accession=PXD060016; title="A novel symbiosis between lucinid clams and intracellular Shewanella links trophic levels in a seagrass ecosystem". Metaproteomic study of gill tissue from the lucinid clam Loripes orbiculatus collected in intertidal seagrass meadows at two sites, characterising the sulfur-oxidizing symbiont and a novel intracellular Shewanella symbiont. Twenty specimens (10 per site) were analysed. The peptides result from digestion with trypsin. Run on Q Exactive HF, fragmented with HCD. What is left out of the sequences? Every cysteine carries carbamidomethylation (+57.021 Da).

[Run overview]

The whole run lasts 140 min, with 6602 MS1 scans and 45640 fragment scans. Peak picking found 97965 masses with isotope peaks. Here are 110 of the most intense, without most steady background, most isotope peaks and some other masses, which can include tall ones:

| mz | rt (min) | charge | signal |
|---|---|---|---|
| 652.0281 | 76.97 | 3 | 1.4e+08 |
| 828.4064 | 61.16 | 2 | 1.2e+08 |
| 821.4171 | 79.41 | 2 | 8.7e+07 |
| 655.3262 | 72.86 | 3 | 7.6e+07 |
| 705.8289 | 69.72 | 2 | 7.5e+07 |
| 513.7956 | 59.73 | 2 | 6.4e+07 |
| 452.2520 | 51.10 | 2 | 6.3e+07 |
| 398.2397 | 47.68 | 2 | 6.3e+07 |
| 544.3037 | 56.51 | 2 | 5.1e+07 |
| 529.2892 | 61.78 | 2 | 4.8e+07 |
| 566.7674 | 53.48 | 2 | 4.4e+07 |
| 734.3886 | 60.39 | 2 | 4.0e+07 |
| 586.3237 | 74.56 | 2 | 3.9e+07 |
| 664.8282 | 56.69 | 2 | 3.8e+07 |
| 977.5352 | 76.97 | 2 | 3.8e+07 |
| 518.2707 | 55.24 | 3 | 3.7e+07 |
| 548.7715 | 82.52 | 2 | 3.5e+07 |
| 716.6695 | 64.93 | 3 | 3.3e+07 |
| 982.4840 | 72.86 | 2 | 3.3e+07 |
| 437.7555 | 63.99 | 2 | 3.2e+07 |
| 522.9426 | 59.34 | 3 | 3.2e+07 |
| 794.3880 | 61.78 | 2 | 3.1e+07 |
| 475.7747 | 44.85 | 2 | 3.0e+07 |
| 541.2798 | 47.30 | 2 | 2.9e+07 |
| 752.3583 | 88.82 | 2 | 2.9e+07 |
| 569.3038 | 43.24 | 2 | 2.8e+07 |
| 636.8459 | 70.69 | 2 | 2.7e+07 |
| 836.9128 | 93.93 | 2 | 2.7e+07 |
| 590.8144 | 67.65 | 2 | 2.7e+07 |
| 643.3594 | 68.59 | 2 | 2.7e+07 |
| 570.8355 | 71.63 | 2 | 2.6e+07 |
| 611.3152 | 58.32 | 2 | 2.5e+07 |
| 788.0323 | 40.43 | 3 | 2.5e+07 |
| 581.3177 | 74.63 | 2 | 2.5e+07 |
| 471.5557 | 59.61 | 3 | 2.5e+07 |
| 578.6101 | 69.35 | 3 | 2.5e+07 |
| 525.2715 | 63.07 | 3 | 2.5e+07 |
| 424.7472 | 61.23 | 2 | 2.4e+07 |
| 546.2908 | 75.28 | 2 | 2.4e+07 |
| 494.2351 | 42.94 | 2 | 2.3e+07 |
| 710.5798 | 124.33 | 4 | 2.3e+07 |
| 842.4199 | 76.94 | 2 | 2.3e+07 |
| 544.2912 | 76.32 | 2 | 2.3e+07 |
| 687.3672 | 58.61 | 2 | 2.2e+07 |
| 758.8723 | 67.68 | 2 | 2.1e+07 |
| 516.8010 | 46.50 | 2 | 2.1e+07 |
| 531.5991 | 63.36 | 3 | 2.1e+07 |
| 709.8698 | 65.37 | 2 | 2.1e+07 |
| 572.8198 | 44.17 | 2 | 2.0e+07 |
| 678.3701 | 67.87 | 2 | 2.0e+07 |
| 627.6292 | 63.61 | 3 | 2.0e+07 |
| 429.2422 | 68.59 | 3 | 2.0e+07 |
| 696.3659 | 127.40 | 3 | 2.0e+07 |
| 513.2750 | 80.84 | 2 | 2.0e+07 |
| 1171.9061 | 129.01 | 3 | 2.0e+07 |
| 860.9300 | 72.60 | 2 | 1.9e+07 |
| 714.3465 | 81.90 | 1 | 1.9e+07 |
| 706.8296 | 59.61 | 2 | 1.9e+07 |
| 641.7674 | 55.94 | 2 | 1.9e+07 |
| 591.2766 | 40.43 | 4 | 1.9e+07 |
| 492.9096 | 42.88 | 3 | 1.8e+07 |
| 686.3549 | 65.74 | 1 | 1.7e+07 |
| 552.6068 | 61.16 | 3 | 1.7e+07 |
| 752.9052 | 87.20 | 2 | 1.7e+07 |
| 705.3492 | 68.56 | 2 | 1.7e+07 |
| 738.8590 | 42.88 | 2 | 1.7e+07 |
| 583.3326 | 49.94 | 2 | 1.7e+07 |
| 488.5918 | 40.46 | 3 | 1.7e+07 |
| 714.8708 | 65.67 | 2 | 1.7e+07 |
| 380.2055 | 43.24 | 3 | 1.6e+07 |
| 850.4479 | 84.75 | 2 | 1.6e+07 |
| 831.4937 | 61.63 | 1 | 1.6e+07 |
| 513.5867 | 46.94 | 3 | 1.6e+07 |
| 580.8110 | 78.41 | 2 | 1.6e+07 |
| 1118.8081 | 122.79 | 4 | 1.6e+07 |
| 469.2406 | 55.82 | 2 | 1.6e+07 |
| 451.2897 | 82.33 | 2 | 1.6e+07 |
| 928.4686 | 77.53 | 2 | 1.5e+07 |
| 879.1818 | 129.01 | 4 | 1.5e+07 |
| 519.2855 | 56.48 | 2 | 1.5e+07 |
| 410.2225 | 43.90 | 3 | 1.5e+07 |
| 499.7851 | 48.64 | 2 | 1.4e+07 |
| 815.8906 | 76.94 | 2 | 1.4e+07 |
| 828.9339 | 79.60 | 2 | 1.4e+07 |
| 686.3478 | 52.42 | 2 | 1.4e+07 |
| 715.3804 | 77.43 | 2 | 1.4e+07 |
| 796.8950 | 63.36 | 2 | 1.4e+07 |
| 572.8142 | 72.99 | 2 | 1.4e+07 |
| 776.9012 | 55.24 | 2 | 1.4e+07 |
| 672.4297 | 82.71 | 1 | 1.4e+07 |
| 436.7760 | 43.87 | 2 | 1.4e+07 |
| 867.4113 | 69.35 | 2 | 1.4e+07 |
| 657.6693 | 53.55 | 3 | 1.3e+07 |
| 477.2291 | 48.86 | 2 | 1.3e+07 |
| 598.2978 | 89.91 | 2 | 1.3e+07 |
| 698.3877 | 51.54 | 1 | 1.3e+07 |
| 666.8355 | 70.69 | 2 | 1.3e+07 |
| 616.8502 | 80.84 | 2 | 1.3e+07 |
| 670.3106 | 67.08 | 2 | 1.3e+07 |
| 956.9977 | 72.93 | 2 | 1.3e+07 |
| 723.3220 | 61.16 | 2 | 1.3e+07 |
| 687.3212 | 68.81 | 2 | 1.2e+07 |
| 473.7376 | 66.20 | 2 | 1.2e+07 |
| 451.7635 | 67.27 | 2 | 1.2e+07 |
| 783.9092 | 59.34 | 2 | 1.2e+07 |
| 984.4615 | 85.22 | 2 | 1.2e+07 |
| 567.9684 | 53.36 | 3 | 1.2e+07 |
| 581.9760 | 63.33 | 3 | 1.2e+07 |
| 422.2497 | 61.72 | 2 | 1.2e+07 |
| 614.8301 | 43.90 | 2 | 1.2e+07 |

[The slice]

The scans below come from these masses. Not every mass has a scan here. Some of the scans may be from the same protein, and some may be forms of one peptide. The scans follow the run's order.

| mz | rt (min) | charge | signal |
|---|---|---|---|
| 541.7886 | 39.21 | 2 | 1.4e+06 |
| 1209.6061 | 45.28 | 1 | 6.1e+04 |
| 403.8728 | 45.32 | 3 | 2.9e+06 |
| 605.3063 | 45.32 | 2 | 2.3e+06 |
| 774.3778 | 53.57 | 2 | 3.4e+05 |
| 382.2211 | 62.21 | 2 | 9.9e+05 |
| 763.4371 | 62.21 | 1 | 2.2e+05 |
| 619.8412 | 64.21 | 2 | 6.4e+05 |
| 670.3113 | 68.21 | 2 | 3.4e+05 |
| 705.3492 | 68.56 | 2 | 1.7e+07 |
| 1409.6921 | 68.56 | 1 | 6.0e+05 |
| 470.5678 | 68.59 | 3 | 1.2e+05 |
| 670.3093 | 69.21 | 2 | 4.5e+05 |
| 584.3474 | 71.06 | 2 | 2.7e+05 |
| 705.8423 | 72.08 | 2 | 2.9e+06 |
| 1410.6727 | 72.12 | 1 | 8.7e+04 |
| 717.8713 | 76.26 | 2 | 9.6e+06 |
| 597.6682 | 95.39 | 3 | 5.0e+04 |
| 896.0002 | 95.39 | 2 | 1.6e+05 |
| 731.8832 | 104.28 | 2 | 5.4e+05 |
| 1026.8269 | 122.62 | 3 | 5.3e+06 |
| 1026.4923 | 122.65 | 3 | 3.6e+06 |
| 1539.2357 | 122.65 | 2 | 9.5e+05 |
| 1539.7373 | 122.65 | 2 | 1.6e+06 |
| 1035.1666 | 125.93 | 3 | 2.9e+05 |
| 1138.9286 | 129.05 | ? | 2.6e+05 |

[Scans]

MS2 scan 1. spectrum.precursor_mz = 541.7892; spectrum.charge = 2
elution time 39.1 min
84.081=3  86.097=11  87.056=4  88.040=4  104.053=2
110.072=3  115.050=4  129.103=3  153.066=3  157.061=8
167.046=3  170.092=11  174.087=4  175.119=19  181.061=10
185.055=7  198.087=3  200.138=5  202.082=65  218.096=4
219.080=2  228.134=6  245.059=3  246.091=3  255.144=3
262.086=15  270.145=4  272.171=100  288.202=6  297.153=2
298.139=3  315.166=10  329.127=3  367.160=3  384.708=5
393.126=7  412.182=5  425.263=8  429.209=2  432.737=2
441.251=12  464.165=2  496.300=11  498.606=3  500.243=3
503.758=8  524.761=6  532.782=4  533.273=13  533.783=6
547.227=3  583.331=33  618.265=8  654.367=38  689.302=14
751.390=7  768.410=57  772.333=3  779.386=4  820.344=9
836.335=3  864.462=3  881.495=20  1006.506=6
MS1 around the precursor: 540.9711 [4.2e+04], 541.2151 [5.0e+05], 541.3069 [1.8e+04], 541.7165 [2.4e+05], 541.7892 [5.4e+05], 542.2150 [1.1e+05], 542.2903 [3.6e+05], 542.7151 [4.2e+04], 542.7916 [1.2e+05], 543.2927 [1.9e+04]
Identified fragments:
202.082  b2
768.410  y7
654.367  y6
583.331  y5
881.495  y8
175.119  y1
533.273  p-NH3++
441.251  y8++
86.097  immonium L/I
496.300  y4
315.166  b3
425.263  y3
751.390  y7-NH3
185.055  b2-NH3
228.134  internal NL
288.202  y2
412.182  b4-NH3
384.708  y7++
200.138  internal NL-CO
174.087  a2
532.782  p-H2O++
87.056  immonium N
864.462  y8-NH3
500.243  b5
298.139  b3-NH3
110.072  immonium H
432.737  y8-NH3++
429.209  b4
297.153  b3-H2O
Call: SNLNASAHIR, 99%
Another precursor seems to contribute: NM[+15.9949]MAACDPR (2+, m/z 541.21): b2 262.086, y2 272.171, b3 393.126, b4 464.165, y4 547.227, y5 618.265, y6 689.302, y7 820.344

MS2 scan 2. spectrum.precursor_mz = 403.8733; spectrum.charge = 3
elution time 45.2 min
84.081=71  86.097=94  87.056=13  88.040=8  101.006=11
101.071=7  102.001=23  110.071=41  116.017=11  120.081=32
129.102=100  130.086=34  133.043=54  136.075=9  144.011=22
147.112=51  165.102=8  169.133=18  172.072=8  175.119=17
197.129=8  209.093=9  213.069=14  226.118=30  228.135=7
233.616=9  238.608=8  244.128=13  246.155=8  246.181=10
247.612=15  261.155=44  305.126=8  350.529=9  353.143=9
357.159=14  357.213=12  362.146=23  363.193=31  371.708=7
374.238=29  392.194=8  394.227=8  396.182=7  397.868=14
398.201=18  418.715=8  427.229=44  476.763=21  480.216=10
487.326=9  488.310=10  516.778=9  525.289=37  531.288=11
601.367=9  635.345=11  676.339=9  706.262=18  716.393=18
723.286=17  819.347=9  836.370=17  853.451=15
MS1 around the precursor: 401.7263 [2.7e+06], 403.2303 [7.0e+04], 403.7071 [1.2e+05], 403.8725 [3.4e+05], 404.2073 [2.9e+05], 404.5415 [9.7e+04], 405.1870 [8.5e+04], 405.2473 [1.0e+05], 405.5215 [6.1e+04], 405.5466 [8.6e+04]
Identified fragments:
129.102  y1-H2O
86.097  immonium L/I
84.081  immonium K-NH3
133.043  a1
147.112  y1
261.155  y2
427.229  y7++
110.071  immonium H
525.289  y9++
130.086  y1-NH3
374.238  y3
362.146  b6++
476.763  y8++
398.201  p-NH3+++
169.133  internal PV-CO
716.393  y6
706.262  b6-NH3
723.286  b6
836.370  b7
853.451  y7
247.612  b4++
397.868  p-H2O+++
357.159  b3
244.128  y2-NH3
87.056  immonium N
357.213  y3-NH3
480.216  internal HDNL
676.339  internal PVHDNL
601.367  y5
819.347  b7-NH3
350.529  y9+++
353.143  b6-H2O++
516.778  y9-NH3++
487.326  y4
197.129  internal PV
238.608  b4-H2O++
418.715  y7-NH3++
88.040  immonium D
305.126  b5++
228.135  internal NL
Call: CPVHDNLLNK, 99%

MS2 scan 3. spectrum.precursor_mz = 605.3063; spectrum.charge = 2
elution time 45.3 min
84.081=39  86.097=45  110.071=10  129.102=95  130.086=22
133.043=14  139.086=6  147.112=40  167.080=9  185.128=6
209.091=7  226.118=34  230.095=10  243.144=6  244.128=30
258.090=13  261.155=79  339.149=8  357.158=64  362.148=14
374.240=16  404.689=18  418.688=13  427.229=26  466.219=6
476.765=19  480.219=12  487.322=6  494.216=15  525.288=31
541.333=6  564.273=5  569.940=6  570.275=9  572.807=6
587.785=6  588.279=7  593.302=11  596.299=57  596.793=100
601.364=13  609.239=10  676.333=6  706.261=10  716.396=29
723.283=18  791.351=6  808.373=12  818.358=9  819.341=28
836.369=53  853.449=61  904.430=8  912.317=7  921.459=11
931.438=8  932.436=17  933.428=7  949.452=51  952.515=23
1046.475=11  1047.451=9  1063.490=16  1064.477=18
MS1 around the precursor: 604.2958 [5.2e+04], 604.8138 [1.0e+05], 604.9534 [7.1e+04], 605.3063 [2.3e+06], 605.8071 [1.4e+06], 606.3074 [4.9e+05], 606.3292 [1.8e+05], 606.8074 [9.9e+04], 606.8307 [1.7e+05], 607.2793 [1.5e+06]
The same neutral mass as scan 2, at another charge and at about the same time. Recurring here: scan 2's y3, y4, y5, y6, y7, y7++, y8++ and y9++.
Identified fragments:
596.793  p-NH3++
129.102  y1-H2O
261.155  y2
357.158  b3
853.449  y7
596.299  p-H2O++
836.369  b7
949.452  b8
86.097  immonium L/I
147.112  y1
84.081  immonium K-NH3
525.288  y9++
244.128  y2-NH3
716.396  y6
819.341  b7-NH3
427.229  y7++
952.515  y8
130.086  y1-NH3
476.765  y8++
723.283  b6
1063.490  b9
374.240  y3
494.216  b4
133.043  a1
362.148  b6++
601.364  y5
418.688  b7++
258.090  b2
808.373  a7
480.219  internal HDNL
1046.475  b9-NH3
921.459  a8
230.095  a2
609.239  b5
706.261  b6-NH3
110.071  immonium H
818.358  b7-H2O
339.149  b3-H2O
931.438  b8-H2O
466.219  a4
487.322  y4
243.144  y2-H2O
Call: CPVHDNLLNK, 99%

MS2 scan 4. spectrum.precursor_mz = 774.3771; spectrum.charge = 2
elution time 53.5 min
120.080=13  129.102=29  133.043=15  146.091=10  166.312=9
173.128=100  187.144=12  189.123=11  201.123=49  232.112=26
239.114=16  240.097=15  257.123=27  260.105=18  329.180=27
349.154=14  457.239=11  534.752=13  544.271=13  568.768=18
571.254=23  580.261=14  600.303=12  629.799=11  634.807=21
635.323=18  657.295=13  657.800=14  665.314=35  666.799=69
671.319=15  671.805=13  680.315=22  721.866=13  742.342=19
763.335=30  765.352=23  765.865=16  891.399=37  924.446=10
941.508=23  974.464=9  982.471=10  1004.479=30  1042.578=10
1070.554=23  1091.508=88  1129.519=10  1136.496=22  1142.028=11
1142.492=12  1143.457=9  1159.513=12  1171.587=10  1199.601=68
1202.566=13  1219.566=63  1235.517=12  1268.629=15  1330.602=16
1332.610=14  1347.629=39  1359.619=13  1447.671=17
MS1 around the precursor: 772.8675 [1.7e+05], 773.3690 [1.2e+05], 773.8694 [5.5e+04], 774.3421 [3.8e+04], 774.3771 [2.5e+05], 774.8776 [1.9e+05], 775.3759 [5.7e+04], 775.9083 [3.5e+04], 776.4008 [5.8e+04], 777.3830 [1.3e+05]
Identified fragments:
173.128  a2
1091.508  y9
1199.601  b10
1219.566  y10
201.123  b2
1347.629  y11
891.399  y7
665.314  y11-H2O++
1004.479  y8
763.335  y6
329.180  b3
257.123  internal QQ
232.112  internal CV-CO
1070.554  b9
941.508  b8
680.315  b11++
260.105  internal CV
1330.602  y11-NH3
765.865  p-NH3++
671.319  b11-H2O++
133.043  immonium C(cam)
349.154  y3
671.805  b11-NH3++
1359.619  b11
544.271  b5
600.303  b10++
189.123  y2
457.239  b4
Call: TVQQSLQREECVA, 99%

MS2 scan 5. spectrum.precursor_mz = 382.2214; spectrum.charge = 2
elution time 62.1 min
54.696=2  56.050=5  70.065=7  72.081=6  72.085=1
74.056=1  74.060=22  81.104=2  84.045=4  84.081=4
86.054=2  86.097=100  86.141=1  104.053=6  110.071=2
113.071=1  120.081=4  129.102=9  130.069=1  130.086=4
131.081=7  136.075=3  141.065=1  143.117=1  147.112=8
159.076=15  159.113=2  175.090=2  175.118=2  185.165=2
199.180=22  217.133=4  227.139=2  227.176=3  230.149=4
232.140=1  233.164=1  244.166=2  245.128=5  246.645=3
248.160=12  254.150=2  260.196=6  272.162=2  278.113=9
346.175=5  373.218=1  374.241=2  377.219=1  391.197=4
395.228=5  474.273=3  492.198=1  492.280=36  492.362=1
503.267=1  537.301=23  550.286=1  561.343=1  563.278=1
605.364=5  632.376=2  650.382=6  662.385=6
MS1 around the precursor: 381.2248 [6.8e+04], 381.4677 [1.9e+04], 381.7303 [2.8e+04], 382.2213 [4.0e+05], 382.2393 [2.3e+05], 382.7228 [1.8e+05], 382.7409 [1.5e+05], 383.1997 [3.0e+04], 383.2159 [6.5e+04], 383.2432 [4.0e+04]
Identified fragments:
86.097  immonium L/I
492.280  y4
74.060  a1
159.076  b2
248.160  y2
129.102  y1-H2O
147.112  y1
70.065  immonium P
131.081  a2
662.385  y6
346.175  internal PFT
605.364  y5
245.128  internal PF
395.228  y3
120.081  immonium F
84.081  immonium K-NH3
230.149  y2-H2O
130.086  y1-NH3
217.133  internal PF-CO
474.273  y4-H2O
246.645  y4++
244.166  a3
272.162  b3
254.150  b3-H2O
141.065  b2-H2O
373.218  p-H2O++
377.219  y3-H2O
Call: TGLPFTK, 99%

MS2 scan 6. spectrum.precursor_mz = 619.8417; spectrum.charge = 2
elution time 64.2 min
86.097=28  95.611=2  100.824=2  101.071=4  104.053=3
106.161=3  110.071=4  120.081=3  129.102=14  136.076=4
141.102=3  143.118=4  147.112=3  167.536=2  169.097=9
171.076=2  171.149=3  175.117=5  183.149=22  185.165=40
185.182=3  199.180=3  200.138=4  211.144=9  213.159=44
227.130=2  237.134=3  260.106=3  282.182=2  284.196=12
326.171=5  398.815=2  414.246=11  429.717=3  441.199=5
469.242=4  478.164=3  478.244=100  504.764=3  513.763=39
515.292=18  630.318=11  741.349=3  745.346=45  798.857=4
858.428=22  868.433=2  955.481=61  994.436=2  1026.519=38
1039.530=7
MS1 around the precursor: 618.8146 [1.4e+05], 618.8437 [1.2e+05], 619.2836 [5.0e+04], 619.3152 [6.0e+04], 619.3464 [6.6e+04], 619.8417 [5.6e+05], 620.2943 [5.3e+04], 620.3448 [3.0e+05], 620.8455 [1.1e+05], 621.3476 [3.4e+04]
Identified fragments:
478.244  y9++
955.481  y9
745.346  y7
213.159  b2
185.165  a2
513.763  y10++
1026.519  y10
86.097  immonium L/I
858.428  y8
183.149  internal PI-CO
515.292  y5
284.196  b3
630.318  y6
414.246  y4
211.144  internal PI
169.097  internal AP
175.117  y1
441.199  internal PIDD
326.171  internal PID
469.242  y9-H2O++
141.102  internal AP-CO
429.717  y8++
282.182  internal IAP
Call: VIAPIDDTPAAR, 99%

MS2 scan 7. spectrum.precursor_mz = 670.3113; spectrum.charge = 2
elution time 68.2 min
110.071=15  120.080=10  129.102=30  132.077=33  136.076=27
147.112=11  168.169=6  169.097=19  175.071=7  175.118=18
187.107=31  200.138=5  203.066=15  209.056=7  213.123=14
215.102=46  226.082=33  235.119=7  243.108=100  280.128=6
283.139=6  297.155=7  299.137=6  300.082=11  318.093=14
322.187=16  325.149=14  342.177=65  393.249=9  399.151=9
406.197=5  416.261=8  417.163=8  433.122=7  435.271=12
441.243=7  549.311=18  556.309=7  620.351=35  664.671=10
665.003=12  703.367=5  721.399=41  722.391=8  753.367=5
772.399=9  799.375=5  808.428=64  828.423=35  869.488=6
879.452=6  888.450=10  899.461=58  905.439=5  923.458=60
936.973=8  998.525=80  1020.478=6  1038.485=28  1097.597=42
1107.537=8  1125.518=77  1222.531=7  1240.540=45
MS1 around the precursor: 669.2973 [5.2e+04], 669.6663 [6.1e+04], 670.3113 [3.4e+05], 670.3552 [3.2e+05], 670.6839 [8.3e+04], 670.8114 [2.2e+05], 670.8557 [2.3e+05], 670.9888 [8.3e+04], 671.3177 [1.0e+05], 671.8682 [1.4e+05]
Identified fragments:
1125.518  y10
808.428  y7
923.458  y8
215.102  b2
1240.540  y11
721.399  y6
620.351  y5
187.107  a2
1038.485  y9
175.118  y1
549.311  y4
322.187  y2
318.093  internal DSD
435.271  y3
300.082  internal DSD-H2O
120.080  immonium F
399.151  b4-H2O
417.163  b4
1222.531  y11-H2O
433.122  internal DSDD
1020.478  y9-H2O
905.439  y8-H2O
Call: VDSDDSTANLFR, 99%

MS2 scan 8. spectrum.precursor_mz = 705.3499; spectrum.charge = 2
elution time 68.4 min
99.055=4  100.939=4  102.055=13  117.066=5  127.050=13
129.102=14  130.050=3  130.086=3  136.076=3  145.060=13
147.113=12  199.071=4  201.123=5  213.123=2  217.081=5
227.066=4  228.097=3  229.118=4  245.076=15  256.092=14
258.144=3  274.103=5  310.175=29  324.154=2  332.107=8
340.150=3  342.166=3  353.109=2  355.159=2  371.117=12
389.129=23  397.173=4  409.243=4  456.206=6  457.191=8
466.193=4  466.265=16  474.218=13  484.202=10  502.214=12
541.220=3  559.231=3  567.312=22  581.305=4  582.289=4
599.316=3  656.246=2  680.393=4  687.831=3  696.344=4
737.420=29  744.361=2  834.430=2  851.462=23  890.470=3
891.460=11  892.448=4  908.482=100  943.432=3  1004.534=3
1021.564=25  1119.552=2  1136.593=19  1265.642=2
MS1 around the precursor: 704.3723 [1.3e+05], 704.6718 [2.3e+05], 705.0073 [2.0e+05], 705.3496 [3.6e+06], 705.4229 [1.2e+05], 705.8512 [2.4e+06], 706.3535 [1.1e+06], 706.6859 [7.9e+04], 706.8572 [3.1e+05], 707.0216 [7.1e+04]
Identified fragments:
908.482  y9
737.420  y7
310.175  y2
1021.564  y10
389.129  b4
851.462  y8
567.312  y5
1136.593  y11
466.265  y4
245.076  internal ED
256.092  b3-H2O
129.102  y1-H2O
474.218  a5
145.060  b2
127.050  b2-H2O
102.055  immonium E
502.214  b5
371.117  b4-H2O
147.113  y1
891.460  y9-NH3
484.202  b5-H2O
332.107  internal SED
274.103  b3
117.066  a2
201.123  internal DL-CO
217.081  internal SE
199.071  internal SE-H2O
680.393  y6
696.344  p-H2O++
229.118  internal DL
227.066  internal ED-H2O
409.243  y3
130.086  y1-NH3
258.144  internal TGV
136.076  immonium Y
890.470  y9-H2O
559.231  b6
541.220  b6-H2O
1004.534  y10-NH3
834.430  y8-NH3
1265.642  y12
656.246  b7-NH3
Call: GSEDLGNGLTGVYK, 99%

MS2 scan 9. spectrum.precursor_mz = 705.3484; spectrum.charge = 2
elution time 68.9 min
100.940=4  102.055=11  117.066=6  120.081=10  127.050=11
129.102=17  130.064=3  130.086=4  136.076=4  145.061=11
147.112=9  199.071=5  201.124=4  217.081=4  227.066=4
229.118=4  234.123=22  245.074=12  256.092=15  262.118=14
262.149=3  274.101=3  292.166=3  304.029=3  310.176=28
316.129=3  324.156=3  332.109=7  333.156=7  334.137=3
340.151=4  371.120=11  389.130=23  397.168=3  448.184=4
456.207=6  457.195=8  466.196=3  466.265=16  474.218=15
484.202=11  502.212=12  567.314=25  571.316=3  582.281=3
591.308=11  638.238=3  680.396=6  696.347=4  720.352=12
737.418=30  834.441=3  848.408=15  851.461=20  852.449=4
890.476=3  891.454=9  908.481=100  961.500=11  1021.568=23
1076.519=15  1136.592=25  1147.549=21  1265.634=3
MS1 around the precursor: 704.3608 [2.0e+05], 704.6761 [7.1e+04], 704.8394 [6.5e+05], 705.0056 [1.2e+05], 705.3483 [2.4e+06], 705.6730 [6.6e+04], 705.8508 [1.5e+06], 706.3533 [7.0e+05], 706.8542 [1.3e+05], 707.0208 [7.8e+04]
The same precursor as scan 8 and at about the same time. The peaks in common include that scan's y5, y6, y7, y8, y9, y10, y11 and y12.
Identified fragments:
908.481  y9
737.418  y7
310.176  y2
567.314  y5
1136.592  y11
389.130  b4
1021.568  y10
851.461  y8
129.102  y1-H2O
466.265  y4
256.092  b3-H2O
474.218  a5
245.074  internal ED
502.212  b5
484.202  b5-H2O
102.055  immonium E
127.050  b2-H2O
145.061  b2
371.120  b4-H2O
891.454  y9-NH3
147.112  y1
332.109  internal SED
680.396  y6
117.066  a2
199.071  internal SE-H2O
130.086  y1-NH3
227.066  internal ED-H2O
696.347  p-H2O++
201.124  internal DL-CO
217.081  internal SE
229.118  internal DL
136.076  immonium Y
890.476  y9-H2O
292.166  y2-H2O
1265.634  y12
834.441  y8-NH3
274.101  b3
Call: GSEDLGNGLTGVYK, 99%

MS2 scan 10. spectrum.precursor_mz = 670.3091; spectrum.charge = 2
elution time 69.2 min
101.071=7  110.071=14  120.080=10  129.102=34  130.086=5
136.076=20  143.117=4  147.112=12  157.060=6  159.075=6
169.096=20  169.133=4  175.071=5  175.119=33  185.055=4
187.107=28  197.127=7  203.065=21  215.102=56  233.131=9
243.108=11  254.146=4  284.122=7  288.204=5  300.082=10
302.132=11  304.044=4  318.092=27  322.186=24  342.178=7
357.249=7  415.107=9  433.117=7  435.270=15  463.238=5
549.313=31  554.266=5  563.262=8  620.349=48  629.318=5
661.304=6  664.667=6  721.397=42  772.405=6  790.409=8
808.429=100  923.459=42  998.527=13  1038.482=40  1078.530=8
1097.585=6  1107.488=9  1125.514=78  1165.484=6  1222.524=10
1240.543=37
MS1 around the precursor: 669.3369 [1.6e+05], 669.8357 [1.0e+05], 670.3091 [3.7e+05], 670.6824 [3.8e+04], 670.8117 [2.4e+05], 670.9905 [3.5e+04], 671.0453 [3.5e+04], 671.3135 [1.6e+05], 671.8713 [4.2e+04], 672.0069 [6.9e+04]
Same precursor as scan 7. Shared peaks include that scan's y4, y5, y6, y7, y8, y9, y10 and y11.
Identified fragments:
808.429  y7
1125.514  y10
215.102  b2
620.349  y5
721.397  y6
923.459  y8
1038.482  y9
1240.543  y11
175.119  y1
549.313  y4
187.107  a2
318.092  internal DSD
322.186  y2
203.065  internal DS
435.270  y3
302.132  b3
1222.524  y11-H2O
300.082  internal DSD-H2O
120.080  immonium F
563.262  y10++
284.122  b3-H2O
433.117  internal DSDD
661.304  p-H2O++
175.071  internal DS-CO
185.055  internal DS-H2O
Call: VDSDDSTANLFR, 99%

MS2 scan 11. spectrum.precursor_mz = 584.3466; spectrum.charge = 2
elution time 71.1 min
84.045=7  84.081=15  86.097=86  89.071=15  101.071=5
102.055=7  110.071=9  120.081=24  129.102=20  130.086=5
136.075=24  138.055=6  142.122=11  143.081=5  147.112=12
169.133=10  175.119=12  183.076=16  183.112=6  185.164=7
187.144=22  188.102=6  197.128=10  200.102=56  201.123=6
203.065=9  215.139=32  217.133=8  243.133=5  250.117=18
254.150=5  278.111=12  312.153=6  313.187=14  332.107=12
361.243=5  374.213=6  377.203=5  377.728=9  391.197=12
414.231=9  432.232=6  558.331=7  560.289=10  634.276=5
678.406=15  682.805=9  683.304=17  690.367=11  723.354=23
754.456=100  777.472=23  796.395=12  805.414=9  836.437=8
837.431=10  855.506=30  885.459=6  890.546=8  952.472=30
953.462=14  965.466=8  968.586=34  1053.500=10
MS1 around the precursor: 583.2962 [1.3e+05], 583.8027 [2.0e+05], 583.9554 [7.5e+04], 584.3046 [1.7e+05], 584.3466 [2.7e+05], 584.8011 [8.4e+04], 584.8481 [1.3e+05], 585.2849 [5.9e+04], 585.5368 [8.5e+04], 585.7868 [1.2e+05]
Identified fragments:
754.456  y8
86.097  immonium L/I
200.102  b2
968.586  y10
855.506  y9
183.076  b2-NH3
313.187  b3
175.119  y1
377.728  y8++
414.231  b4
84.045  immonium Q-NH3
558.331  y6
374.213  y4
101.071  immonium Q
Call: AQLTPVAIAAGR, 99%

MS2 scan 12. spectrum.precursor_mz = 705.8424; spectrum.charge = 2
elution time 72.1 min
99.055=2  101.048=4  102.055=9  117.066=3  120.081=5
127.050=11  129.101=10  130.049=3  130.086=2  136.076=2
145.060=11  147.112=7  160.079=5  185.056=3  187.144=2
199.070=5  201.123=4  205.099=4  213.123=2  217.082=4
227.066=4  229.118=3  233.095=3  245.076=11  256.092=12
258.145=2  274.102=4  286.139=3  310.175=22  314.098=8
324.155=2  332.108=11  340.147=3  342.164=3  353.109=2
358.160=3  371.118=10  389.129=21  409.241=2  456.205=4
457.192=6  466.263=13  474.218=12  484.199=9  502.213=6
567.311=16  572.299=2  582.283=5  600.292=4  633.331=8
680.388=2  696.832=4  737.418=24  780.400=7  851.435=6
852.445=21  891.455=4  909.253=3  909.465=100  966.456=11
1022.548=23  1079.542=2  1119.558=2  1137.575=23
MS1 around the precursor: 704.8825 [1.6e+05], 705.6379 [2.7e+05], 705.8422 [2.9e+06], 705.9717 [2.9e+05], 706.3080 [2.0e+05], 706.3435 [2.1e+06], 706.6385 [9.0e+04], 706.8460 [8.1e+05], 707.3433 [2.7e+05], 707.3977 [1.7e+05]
Relative to scan 8, the neutral mass is about 0.98 Da heavier. Recurring here: that scan's b5, y1, y2, y3, y4, y5, y6 and y7. Moved by the same mass: that scan's y8 to 852.445, y9 to 909.465, y10 to 1022.548, y11 to 1137.575.
Identified fragments:
909.465  y9
737.418  y7
1022.548  y10
1137.575  y11
310.175  y2
389.129  b4
852.445  y8
567.311  y5
466.263  y4
256.092  b3-H2O
474.218  a5
245.076  internal ED
127.050  b2-H2O
332.108  internal SED
145.060  b2
371.118  b4-H2O
129.101  y1-H2O
102.055  immonium E
484.199  b5-H2O
314.098  internal SED-H2O
147.112  y1
502.213  b5
199.070  internal SE-H2O
201.123  internal DL-CO
696.832  p-H2O++
274.102  b3
227.066  internal ED-H2O
217.082  internal SE
891.455  y9-H2O
358.160  internal EDL
117.066  a2
229.118  internal DL
286.139  internal DLG
340.147  internal EDL-H2O
130.086  y1-NH3
1119.558  y11-H2O
258.145  internal TGV
409.241  y3
136.076  immonium Y
680.388  y6
Call: GSEDLGN[+0.9840]GLTGVYK, 99%

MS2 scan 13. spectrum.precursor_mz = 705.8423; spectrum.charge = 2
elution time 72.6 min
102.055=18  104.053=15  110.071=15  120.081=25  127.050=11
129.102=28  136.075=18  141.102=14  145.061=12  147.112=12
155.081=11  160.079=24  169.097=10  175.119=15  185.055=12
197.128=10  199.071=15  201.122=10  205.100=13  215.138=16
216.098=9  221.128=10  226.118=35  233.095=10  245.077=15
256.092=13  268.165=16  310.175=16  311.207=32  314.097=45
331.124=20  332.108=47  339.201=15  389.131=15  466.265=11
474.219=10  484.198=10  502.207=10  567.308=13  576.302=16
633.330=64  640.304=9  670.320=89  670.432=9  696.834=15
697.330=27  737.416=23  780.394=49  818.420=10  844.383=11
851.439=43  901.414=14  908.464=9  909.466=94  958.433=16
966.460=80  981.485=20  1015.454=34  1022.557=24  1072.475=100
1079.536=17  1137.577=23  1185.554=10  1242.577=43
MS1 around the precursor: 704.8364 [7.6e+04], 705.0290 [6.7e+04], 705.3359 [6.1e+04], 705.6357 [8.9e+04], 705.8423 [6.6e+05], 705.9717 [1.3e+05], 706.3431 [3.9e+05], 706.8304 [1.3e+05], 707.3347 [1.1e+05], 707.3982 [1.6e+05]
The same precursor as scan 12 and at about the same time. Recurring here: that scan's y1, y2, y4, y5, y7, y9, y10 and y11.
Identified fragments:
909.466  y9
332.108  internal SED
314.097  internal SED-H2O
129.102  y1-H2O
697.330  p-NH3++
1022.557  y10
1137.577  y11
737.416  y7
136.075  immonium Y
102.055  immonium E
310.175  y2
696.834  p-H2O++
389.131  b4
256.092  b3-H2O
567.308  y5
145.061  b2
147.112  y1
466.265  y4
127.050  b2-H2O
484.198  b5-H2O
474.219  a5
502.207  b5
Call: GSEDLGN[+0.9840]GLTGVYK, 98%

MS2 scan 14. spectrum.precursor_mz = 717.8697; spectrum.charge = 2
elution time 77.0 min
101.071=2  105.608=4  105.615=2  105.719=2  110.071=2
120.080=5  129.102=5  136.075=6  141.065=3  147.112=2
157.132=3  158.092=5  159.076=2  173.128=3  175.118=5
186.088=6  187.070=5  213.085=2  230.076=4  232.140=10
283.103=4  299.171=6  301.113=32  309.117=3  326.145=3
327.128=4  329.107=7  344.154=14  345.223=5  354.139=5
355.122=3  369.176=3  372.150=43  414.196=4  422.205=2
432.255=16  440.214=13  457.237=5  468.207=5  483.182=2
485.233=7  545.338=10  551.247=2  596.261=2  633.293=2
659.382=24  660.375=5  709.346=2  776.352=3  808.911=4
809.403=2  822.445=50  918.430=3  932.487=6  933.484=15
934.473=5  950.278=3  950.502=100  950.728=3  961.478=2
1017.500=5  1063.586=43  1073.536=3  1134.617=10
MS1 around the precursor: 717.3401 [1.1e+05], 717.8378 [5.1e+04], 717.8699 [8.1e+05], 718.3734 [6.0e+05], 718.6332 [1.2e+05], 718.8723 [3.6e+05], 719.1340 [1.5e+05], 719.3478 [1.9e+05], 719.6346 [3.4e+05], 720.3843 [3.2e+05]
Identified fragments: -
Call: unknown

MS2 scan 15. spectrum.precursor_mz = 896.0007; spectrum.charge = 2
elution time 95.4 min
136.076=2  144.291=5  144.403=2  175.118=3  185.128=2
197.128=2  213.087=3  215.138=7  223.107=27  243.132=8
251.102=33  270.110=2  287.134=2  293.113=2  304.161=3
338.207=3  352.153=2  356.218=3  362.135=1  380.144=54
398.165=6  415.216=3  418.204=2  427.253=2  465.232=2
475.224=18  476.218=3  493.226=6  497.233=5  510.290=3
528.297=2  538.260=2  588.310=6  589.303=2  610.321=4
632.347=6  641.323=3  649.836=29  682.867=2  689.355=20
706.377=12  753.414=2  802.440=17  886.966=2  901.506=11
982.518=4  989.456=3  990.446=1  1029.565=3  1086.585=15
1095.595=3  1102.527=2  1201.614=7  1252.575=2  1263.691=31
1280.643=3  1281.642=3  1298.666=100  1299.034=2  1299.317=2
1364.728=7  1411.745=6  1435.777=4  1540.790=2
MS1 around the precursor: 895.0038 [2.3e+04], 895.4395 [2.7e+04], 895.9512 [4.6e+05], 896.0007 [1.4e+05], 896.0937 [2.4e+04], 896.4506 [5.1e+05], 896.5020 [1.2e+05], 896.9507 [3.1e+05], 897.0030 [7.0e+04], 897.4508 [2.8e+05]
Identified fragments:
1263.691  y12
243.132  b2
215.138  a2
1364.728  y13
632.347  y12++
982.518  y9
1435.777  y14
356.218  b3
338.207  b3-H2O
510.290  b5-H2O
1095.595  y10
427.253  b4
136.076  immonium Y
528.297  b5
682.867  y13++
753.414  y7
Call: EILATPALTQYTIASAK, 90%

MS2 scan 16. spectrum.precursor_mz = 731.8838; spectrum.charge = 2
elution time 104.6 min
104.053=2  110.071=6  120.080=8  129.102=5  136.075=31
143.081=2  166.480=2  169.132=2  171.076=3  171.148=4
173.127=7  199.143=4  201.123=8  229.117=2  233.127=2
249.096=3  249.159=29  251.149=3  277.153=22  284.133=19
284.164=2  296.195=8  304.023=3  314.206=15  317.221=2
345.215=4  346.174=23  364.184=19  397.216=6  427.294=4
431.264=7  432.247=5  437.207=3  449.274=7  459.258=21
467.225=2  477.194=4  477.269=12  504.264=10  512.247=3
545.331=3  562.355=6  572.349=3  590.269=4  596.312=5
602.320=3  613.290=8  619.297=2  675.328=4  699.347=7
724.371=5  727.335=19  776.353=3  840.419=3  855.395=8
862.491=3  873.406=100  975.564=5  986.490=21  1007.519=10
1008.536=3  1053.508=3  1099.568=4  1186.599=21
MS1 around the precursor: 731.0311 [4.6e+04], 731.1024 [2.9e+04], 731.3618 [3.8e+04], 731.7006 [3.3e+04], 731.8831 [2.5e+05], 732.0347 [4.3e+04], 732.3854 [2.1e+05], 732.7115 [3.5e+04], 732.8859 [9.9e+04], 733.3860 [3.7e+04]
Identified fragments:
873.406  y7
136.075  immonium Y
249.159  a2
346.174  b3-H2O
277.153  b2
986.490  y8
459.258  b4-H2O
1186.599  y10
727.335  internal PYTDLH
284.133  y2
364.184  b3
314.206  internal LSL
477.269  b4
296.195  internal LSL-H2O
201.123  internal LS
613.290  y5
855.395  y7-H2O
449.274  a4
173.127  internal LS-CO
110.071  immonium H
397.216  y3
477.194  internal PYTD
1099.568  y9
251.149  internal LH
437.207  y7++
776.353  y6
512.247  y4
572.349  b5-H2O
229.117  internal DL
467.225  internal TDLH
Call: YLSLLPYTDLHQ, 99%

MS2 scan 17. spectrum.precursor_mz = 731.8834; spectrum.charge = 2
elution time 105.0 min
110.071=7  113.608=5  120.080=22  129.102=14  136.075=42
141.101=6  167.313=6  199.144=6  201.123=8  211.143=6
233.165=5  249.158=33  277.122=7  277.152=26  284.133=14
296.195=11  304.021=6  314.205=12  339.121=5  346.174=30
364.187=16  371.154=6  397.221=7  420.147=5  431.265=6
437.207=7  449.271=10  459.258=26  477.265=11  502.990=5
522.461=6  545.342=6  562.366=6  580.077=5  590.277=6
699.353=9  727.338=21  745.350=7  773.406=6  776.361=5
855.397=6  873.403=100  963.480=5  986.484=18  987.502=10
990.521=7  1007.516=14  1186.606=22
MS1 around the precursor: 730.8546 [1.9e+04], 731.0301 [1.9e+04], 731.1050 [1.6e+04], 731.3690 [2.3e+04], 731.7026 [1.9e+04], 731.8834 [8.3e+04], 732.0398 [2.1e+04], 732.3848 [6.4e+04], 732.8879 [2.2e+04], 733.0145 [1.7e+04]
Same precursor as scan 16 and at about the same time. Shared peaks include scan 16's b4, y2, y3, y6, y7, y7++, y8 and y10.
Identified fragments:
873.403  y7
136.075  immonium Y
249.158  a2
346.174  b3-H2O
277.152  b2
459.258  b4-H2O
1186.606  y10
727.338  internal PYTDLH
986.484  y8
364.187  b3
284.133  y2
314.205  internal LSL
477.265  b4
296.195  internal LSL-H2O
449.271  a4
201.123  internal LS
437.207  y7++
110.071  immonium H
397.221  y3
855.397  y7-H2O
211.143  internal LP
590.277  internal PYTDL
776.361  y6
Call: YLSLLPYTDLHQ, 99%

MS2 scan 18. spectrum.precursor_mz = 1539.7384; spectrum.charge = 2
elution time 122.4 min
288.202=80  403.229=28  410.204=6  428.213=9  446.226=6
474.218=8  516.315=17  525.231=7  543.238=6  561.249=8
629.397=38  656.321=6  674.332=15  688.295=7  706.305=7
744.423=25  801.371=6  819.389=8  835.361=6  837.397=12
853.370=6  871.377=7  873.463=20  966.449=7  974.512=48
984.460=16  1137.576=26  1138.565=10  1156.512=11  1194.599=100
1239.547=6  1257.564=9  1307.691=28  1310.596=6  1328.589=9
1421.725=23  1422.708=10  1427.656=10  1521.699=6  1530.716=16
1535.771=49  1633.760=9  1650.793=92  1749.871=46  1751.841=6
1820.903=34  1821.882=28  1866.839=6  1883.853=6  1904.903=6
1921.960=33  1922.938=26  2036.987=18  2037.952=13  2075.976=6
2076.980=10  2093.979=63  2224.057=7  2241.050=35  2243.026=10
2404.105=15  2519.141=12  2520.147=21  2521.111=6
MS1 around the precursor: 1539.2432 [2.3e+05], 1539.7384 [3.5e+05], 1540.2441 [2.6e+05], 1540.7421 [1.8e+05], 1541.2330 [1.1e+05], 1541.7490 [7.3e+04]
Identified fragments:
1194.599  y10
1650.793  y14
288.202  y2
2093.979  y19
1535.771  y13
974.512  y8
1749.871  y15
629.397  y5
2241.050  y20
1820.903  y16
1921.960  y17
1307.691  y11
403.229  y3
1137.576  y9
744.423  y6
1421.725  y12
2520.147  y22 isotope
873.463  y7
2036.987  y18
516.315  y4
1530.716  p-NH3++
984.460  b9
2404.105  y21
674.332  b7
837.397  b8
2519.141  y22
1156.512  b11
2076.980  y19-NH3
1427.656  b14
428.213  b5-H2O
1257.564  b12
1633.760  y14-NH3
1328.589  b13
819.389  b8-H2O
2224.057  y20-NH3
966.449  b9-H2O
1239.547  b12-H2O
656.321  b7-H2O
1310.596  b13-H2O
1883.853  b18
446.226  b5
1866.839  b18-NH3
2075.976  y19-H2O
1904.903  y17-NH3
Call: ISTGSLDYFGDTAVDNNLGYTEDLLDLR via the M+1 peak, 99%

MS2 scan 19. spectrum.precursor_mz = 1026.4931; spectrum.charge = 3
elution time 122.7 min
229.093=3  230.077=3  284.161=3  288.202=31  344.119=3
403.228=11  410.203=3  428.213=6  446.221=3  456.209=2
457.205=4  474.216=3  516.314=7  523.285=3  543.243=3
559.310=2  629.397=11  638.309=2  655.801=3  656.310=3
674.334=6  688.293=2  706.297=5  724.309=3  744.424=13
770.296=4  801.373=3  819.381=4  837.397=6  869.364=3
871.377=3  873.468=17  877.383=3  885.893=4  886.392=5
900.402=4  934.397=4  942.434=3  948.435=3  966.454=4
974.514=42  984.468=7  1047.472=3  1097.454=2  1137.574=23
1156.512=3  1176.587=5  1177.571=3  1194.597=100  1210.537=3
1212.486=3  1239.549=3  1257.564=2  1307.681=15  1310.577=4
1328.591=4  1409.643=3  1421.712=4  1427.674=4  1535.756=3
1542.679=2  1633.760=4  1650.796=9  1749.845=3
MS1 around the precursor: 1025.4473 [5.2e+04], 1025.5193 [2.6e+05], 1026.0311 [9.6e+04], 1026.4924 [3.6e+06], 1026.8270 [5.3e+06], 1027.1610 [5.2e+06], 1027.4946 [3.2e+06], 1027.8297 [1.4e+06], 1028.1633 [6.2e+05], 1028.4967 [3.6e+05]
Identified fragments:
1194.597  y10
974.514  y8
288.202  y2
1137.574  y9
873.468  y7
1307.681  y11
744.424  y6
403.228  y3
629.397  y5
1650.796  y14
516.314  y4
984.468  b9
837.397  b8
674.334  b7
428.213  b5-H2O
1176.587  y10-H2O
1328.591  b13
1633.760  y14-NH3
1310.577  b13-H2O
1427.674  b14
819.381  b8-H2O
457.205  internal DNNL
966.454  b9-H2O
1421.712  y12
1156.512  b11
1535.756  y13
344.119  internal DNN
446.221  b5
1239.549  b12-H2O
1409.643  b14-H2O
230.077  internal DN
284.161  b3-H2O
1177.571  y10-NH3
229.093  internal NN
1749.845  y15
1542.679  b15
559.310  b6
1257.564  b12
Call: ISTGSLDYFGDTAVDNNLGYTEDLLDLR, 99%

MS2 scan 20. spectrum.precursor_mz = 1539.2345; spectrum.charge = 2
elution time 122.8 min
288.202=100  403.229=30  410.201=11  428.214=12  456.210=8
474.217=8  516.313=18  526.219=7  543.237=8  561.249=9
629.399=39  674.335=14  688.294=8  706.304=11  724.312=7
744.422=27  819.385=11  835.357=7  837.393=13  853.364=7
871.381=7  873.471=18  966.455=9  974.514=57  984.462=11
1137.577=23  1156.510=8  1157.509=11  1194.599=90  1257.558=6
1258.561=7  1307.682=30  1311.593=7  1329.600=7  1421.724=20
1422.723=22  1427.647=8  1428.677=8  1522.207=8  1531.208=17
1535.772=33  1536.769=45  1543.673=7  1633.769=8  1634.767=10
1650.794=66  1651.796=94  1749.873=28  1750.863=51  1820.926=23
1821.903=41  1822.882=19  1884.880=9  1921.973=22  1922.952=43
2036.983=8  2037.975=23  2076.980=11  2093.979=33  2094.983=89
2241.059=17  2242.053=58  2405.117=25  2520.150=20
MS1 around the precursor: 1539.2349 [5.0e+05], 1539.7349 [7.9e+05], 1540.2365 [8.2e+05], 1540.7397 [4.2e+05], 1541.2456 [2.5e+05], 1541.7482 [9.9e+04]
The same neutral mass as scan 19, in a different charge state and at about the same time. Recurring here: that scan's y8, y9, y10, y11, y12, y13, y14 and y15.
Identified fragments:
288.202  y2
1651.796  y14 isotope
1194.599  y10
1650.794  y14
974.514  y8
1750.863  y15 isotope
1536.769  y13 isotope
629.399  y5
2093.979  y19
1535.772  y13
403.229  y3
1307.682  y11
1749.873  y15
744.422  y6
1137.577  y9
1820.926  y16
1422.723  y12 isotope
1921.973  y17
1421.724  y12
516.313  y4
873.471  y7
2241.059  y20
674.335  b7
837.393  b8
428.214  b5-H2O
984.462  b9
819.385  b8-H2O
1157.509  b11 isotope
2076.980  y19-NH3
1634.767  y14-NH3 isotope
966.455  b9-H2O
1156.510  b11
2036.983  y18
1633.769  y14-NH3
1427.647  b14
1258.561  b12 isotope
1257.558  b12
Call: ISTGSLDYFGDTAVDNNLGYTEDLLDLR, 95%

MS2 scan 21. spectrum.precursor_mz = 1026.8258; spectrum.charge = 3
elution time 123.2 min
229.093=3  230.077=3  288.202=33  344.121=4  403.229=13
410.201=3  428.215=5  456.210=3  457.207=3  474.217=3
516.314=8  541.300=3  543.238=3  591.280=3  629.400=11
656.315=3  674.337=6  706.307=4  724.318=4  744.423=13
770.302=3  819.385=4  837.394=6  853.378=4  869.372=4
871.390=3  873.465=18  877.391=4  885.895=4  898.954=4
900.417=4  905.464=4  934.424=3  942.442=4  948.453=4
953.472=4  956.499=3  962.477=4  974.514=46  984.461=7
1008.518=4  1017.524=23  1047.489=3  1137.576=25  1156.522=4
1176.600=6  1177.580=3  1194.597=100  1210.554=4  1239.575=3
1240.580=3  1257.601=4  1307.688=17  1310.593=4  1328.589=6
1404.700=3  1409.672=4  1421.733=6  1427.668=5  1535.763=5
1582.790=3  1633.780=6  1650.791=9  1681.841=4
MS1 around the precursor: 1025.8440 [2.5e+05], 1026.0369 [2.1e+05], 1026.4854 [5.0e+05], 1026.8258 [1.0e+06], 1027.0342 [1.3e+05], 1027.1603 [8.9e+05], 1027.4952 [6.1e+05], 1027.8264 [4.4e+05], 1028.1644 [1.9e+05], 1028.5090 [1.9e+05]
Identified fragments:
1194.597  y10
974.514  y8
288.202  y2
1137.576  y9
873.465  y7
1307.688  y11
744.423  y6
403.229  y3
629.400  y5
1650.791  y14
516.314  y4
984.461  b9
674.337  b7
837.394  b8
1421.733  y12
1328.589  b13
1176.600  y10-H2O
1633.780  y14-NH3
1535.763  y13
428.215  b5-H2O
1427.668  b14
819.385  b8-H2O
1310.593  b13-H2O
1409.672  b14-H2O
1156.522  b11
344.121  internal DNN
1047.489  y19++
656.315  b7-H2O
1177.580  y10-NH3
1404.700  y12-NH3
230.077  internal DN
956.499  y8-H2O
229.093  internal NN
541.300  b6-H2O
Call: ISTGSLDYFGDTAVDNNLGYTEDLLDLR via the M+1 peak, 99%

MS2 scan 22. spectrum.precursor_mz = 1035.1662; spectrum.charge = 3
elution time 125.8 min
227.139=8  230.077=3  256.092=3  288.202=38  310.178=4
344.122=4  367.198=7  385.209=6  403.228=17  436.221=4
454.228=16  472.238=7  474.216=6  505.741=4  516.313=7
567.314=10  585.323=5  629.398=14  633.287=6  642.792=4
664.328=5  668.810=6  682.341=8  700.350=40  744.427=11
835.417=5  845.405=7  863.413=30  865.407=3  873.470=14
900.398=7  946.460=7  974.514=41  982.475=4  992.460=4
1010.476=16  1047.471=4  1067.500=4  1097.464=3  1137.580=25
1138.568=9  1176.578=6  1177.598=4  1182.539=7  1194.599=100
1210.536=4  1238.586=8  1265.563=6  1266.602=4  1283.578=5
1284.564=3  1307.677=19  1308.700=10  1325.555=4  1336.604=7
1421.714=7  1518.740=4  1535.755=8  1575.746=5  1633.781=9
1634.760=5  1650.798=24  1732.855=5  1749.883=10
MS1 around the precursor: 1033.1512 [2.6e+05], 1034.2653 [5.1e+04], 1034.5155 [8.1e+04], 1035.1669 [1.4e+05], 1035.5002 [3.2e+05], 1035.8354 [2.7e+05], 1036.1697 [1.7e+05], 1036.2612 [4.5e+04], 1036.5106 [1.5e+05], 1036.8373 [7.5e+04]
Relative to scan 19, the neutral mass is about 26.02 Da heavier. Shared peaks include that scan's y7, y8, y9, y10, y11, y12, y13 and y14. Shifted by that mass: that scan's b5 to 472.238, b6 to 585.323, b7 to 700.350, b8 to 863.413, b9 to 1010.476.
Identified fragments:
1194.599  y10
974.514  y8
700.350  b7
288.202  y2
863.413  b8
1137.580  y9
1650.798  y14
1307.677  y11
403.228  y3
454.228  b5-H2O
1010.476  b9
873.470  y7
629.398  y5
744.427  y6
567.314  b6-H2O
1749.883  y15
1633.781  y14-NH3
1535.755  y13
227.139  b2
682.341  b7-H2O
472.238  b5
1421.714  y12
1336.604  b13-H2O
1182.539  b11
516.313  y4
845.405  b8-H2O
367.198  b4-H2O
1176.578  y10-H2O
1265.563  b12-H2O
385.209  b4
1283.578  b12
585.323  b6
835.417  a8
1732.855  y15-NH3
1518.740  y13-NH3
310.178  b3-H2O
992.460  b9-H2O
1067.500  b10
344.122  internal DNN
230.077  internal DN
Call: [+26.0157]-ISTGSLDYFGDTAVDNNLGYTEDLLDLR, 90%

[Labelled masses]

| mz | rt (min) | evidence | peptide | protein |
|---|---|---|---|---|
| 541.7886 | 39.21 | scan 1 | SNLNASAHIR | a variant or close relative of dsrB |
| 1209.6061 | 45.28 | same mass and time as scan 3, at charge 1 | CPVHDNLLNK | - |
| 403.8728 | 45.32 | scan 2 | CPVHDNLLNK | - |
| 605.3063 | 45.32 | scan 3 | CPVHDNLLNK | - |
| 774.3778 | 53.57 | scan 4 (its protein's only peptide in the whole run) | TVQQSLQREECVA | Succinate--CoA ligase subunit alpha (A0A9E4KA29) (rests on one peptide) |
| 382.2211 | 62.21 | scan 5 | TGLPFTK | dsrB |
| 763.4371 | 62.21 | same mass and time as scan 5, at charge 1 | TGLPFTK | dsrB |
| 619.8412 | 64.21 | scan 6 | VIAPIDDTPAAR | S41 family peptidase (A0A9E4KAZ5) |
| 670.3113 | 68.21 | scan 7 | VDSDDSTANLFR | Porin (A0A9E4T8X6) |
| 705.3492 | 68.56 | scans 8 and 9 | GSEDLGNGLTGVYK | Porin (A0A9E4T8X6) |
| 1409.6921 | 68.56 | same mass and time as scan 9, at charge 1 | GSEDLGNGLTGVYK | Porin (A0A9E4T8X6) |
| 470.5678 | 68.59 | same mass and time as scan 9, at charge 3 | GSEDLGNGLTGVYK | Porin (A0A9E4T8X6) |
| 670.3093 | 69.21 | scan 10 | VDSDDSTANLFR | Porin (A0A9E4T8X6) |
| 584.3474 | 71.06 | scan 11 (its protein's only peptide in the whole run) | AQLTPVAIAAGR | FAD-dependent oxidoreductase (A0A9E4K8D5) (rests on one peptide) |
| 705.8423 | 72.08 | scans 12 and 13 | GSEDLGN[+0.9840]GLTGVYK | Porin (A0A9E4T8X6) |
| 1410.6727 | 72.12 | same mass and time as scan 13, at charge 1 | GSEDLGN[+0.9840]GLTGVYK | Porin (A0A9E4T8X6) |
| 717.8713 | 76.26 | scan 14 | unassigned | - |
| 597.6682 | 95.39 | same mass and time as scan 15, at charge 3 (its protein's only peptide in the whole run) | EILATPALTQYTIASAK | ccoP (rests on one peptide) |
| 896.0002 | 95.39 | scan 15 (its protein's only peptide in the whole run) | EILATPALTQYTIASAK | ccoP (rests on one peptide) |
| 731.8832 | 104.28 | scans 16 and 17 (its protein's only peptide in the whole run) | YLSLLPYTDLHQ | rpsR (rests on one peptide) |
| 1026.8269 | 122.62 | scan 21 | ISTGSLDYFGDTAVDNNLGYTEDLLDLR via the M+1 peak | Porin (A0A9E4T8X6) |
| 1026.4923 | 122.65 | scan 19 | ISTGSLDYFGDTAVDNNLGYTEDLLDLR | Porin (A0A9E4T8X6) |
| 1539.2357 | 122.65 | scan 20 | ISTGSLDYFGDTAVDNNLGYTEDLLDLR | Porin (A0A9E4T8X6) |
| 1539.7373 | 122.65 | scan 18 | ISTGSLDYFGDTAVDNNLGYTEDLLDLR via the M+1 peak | Porin (A0A9E4T8X6) |
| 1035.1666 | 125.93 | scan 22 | [+26.0157]-ISTGSLDYFGDTAVDNNLGYTEDLLDLR | Porin (A0A9E4T8X6) |
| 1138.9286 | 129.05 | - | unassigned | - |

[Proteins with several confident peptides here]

- Scans 1 and 5: 2 peptides of Dissimilatory-type sulfite reductase subunit beta (dsrB, A0A944M793, Candidatus Thiodiazotropha) or of its close relatives.
- Scans 7, 8, 9, 10, 12, 13, 18, 19, 20, 21 and 22: 3 peptides of Porin (JAZ07_23550, A0A9E4T8X6, Candidatus Thiodiazotropha). These scans cover residues 22-35, 84-111 and 241-252 of its 300 residues.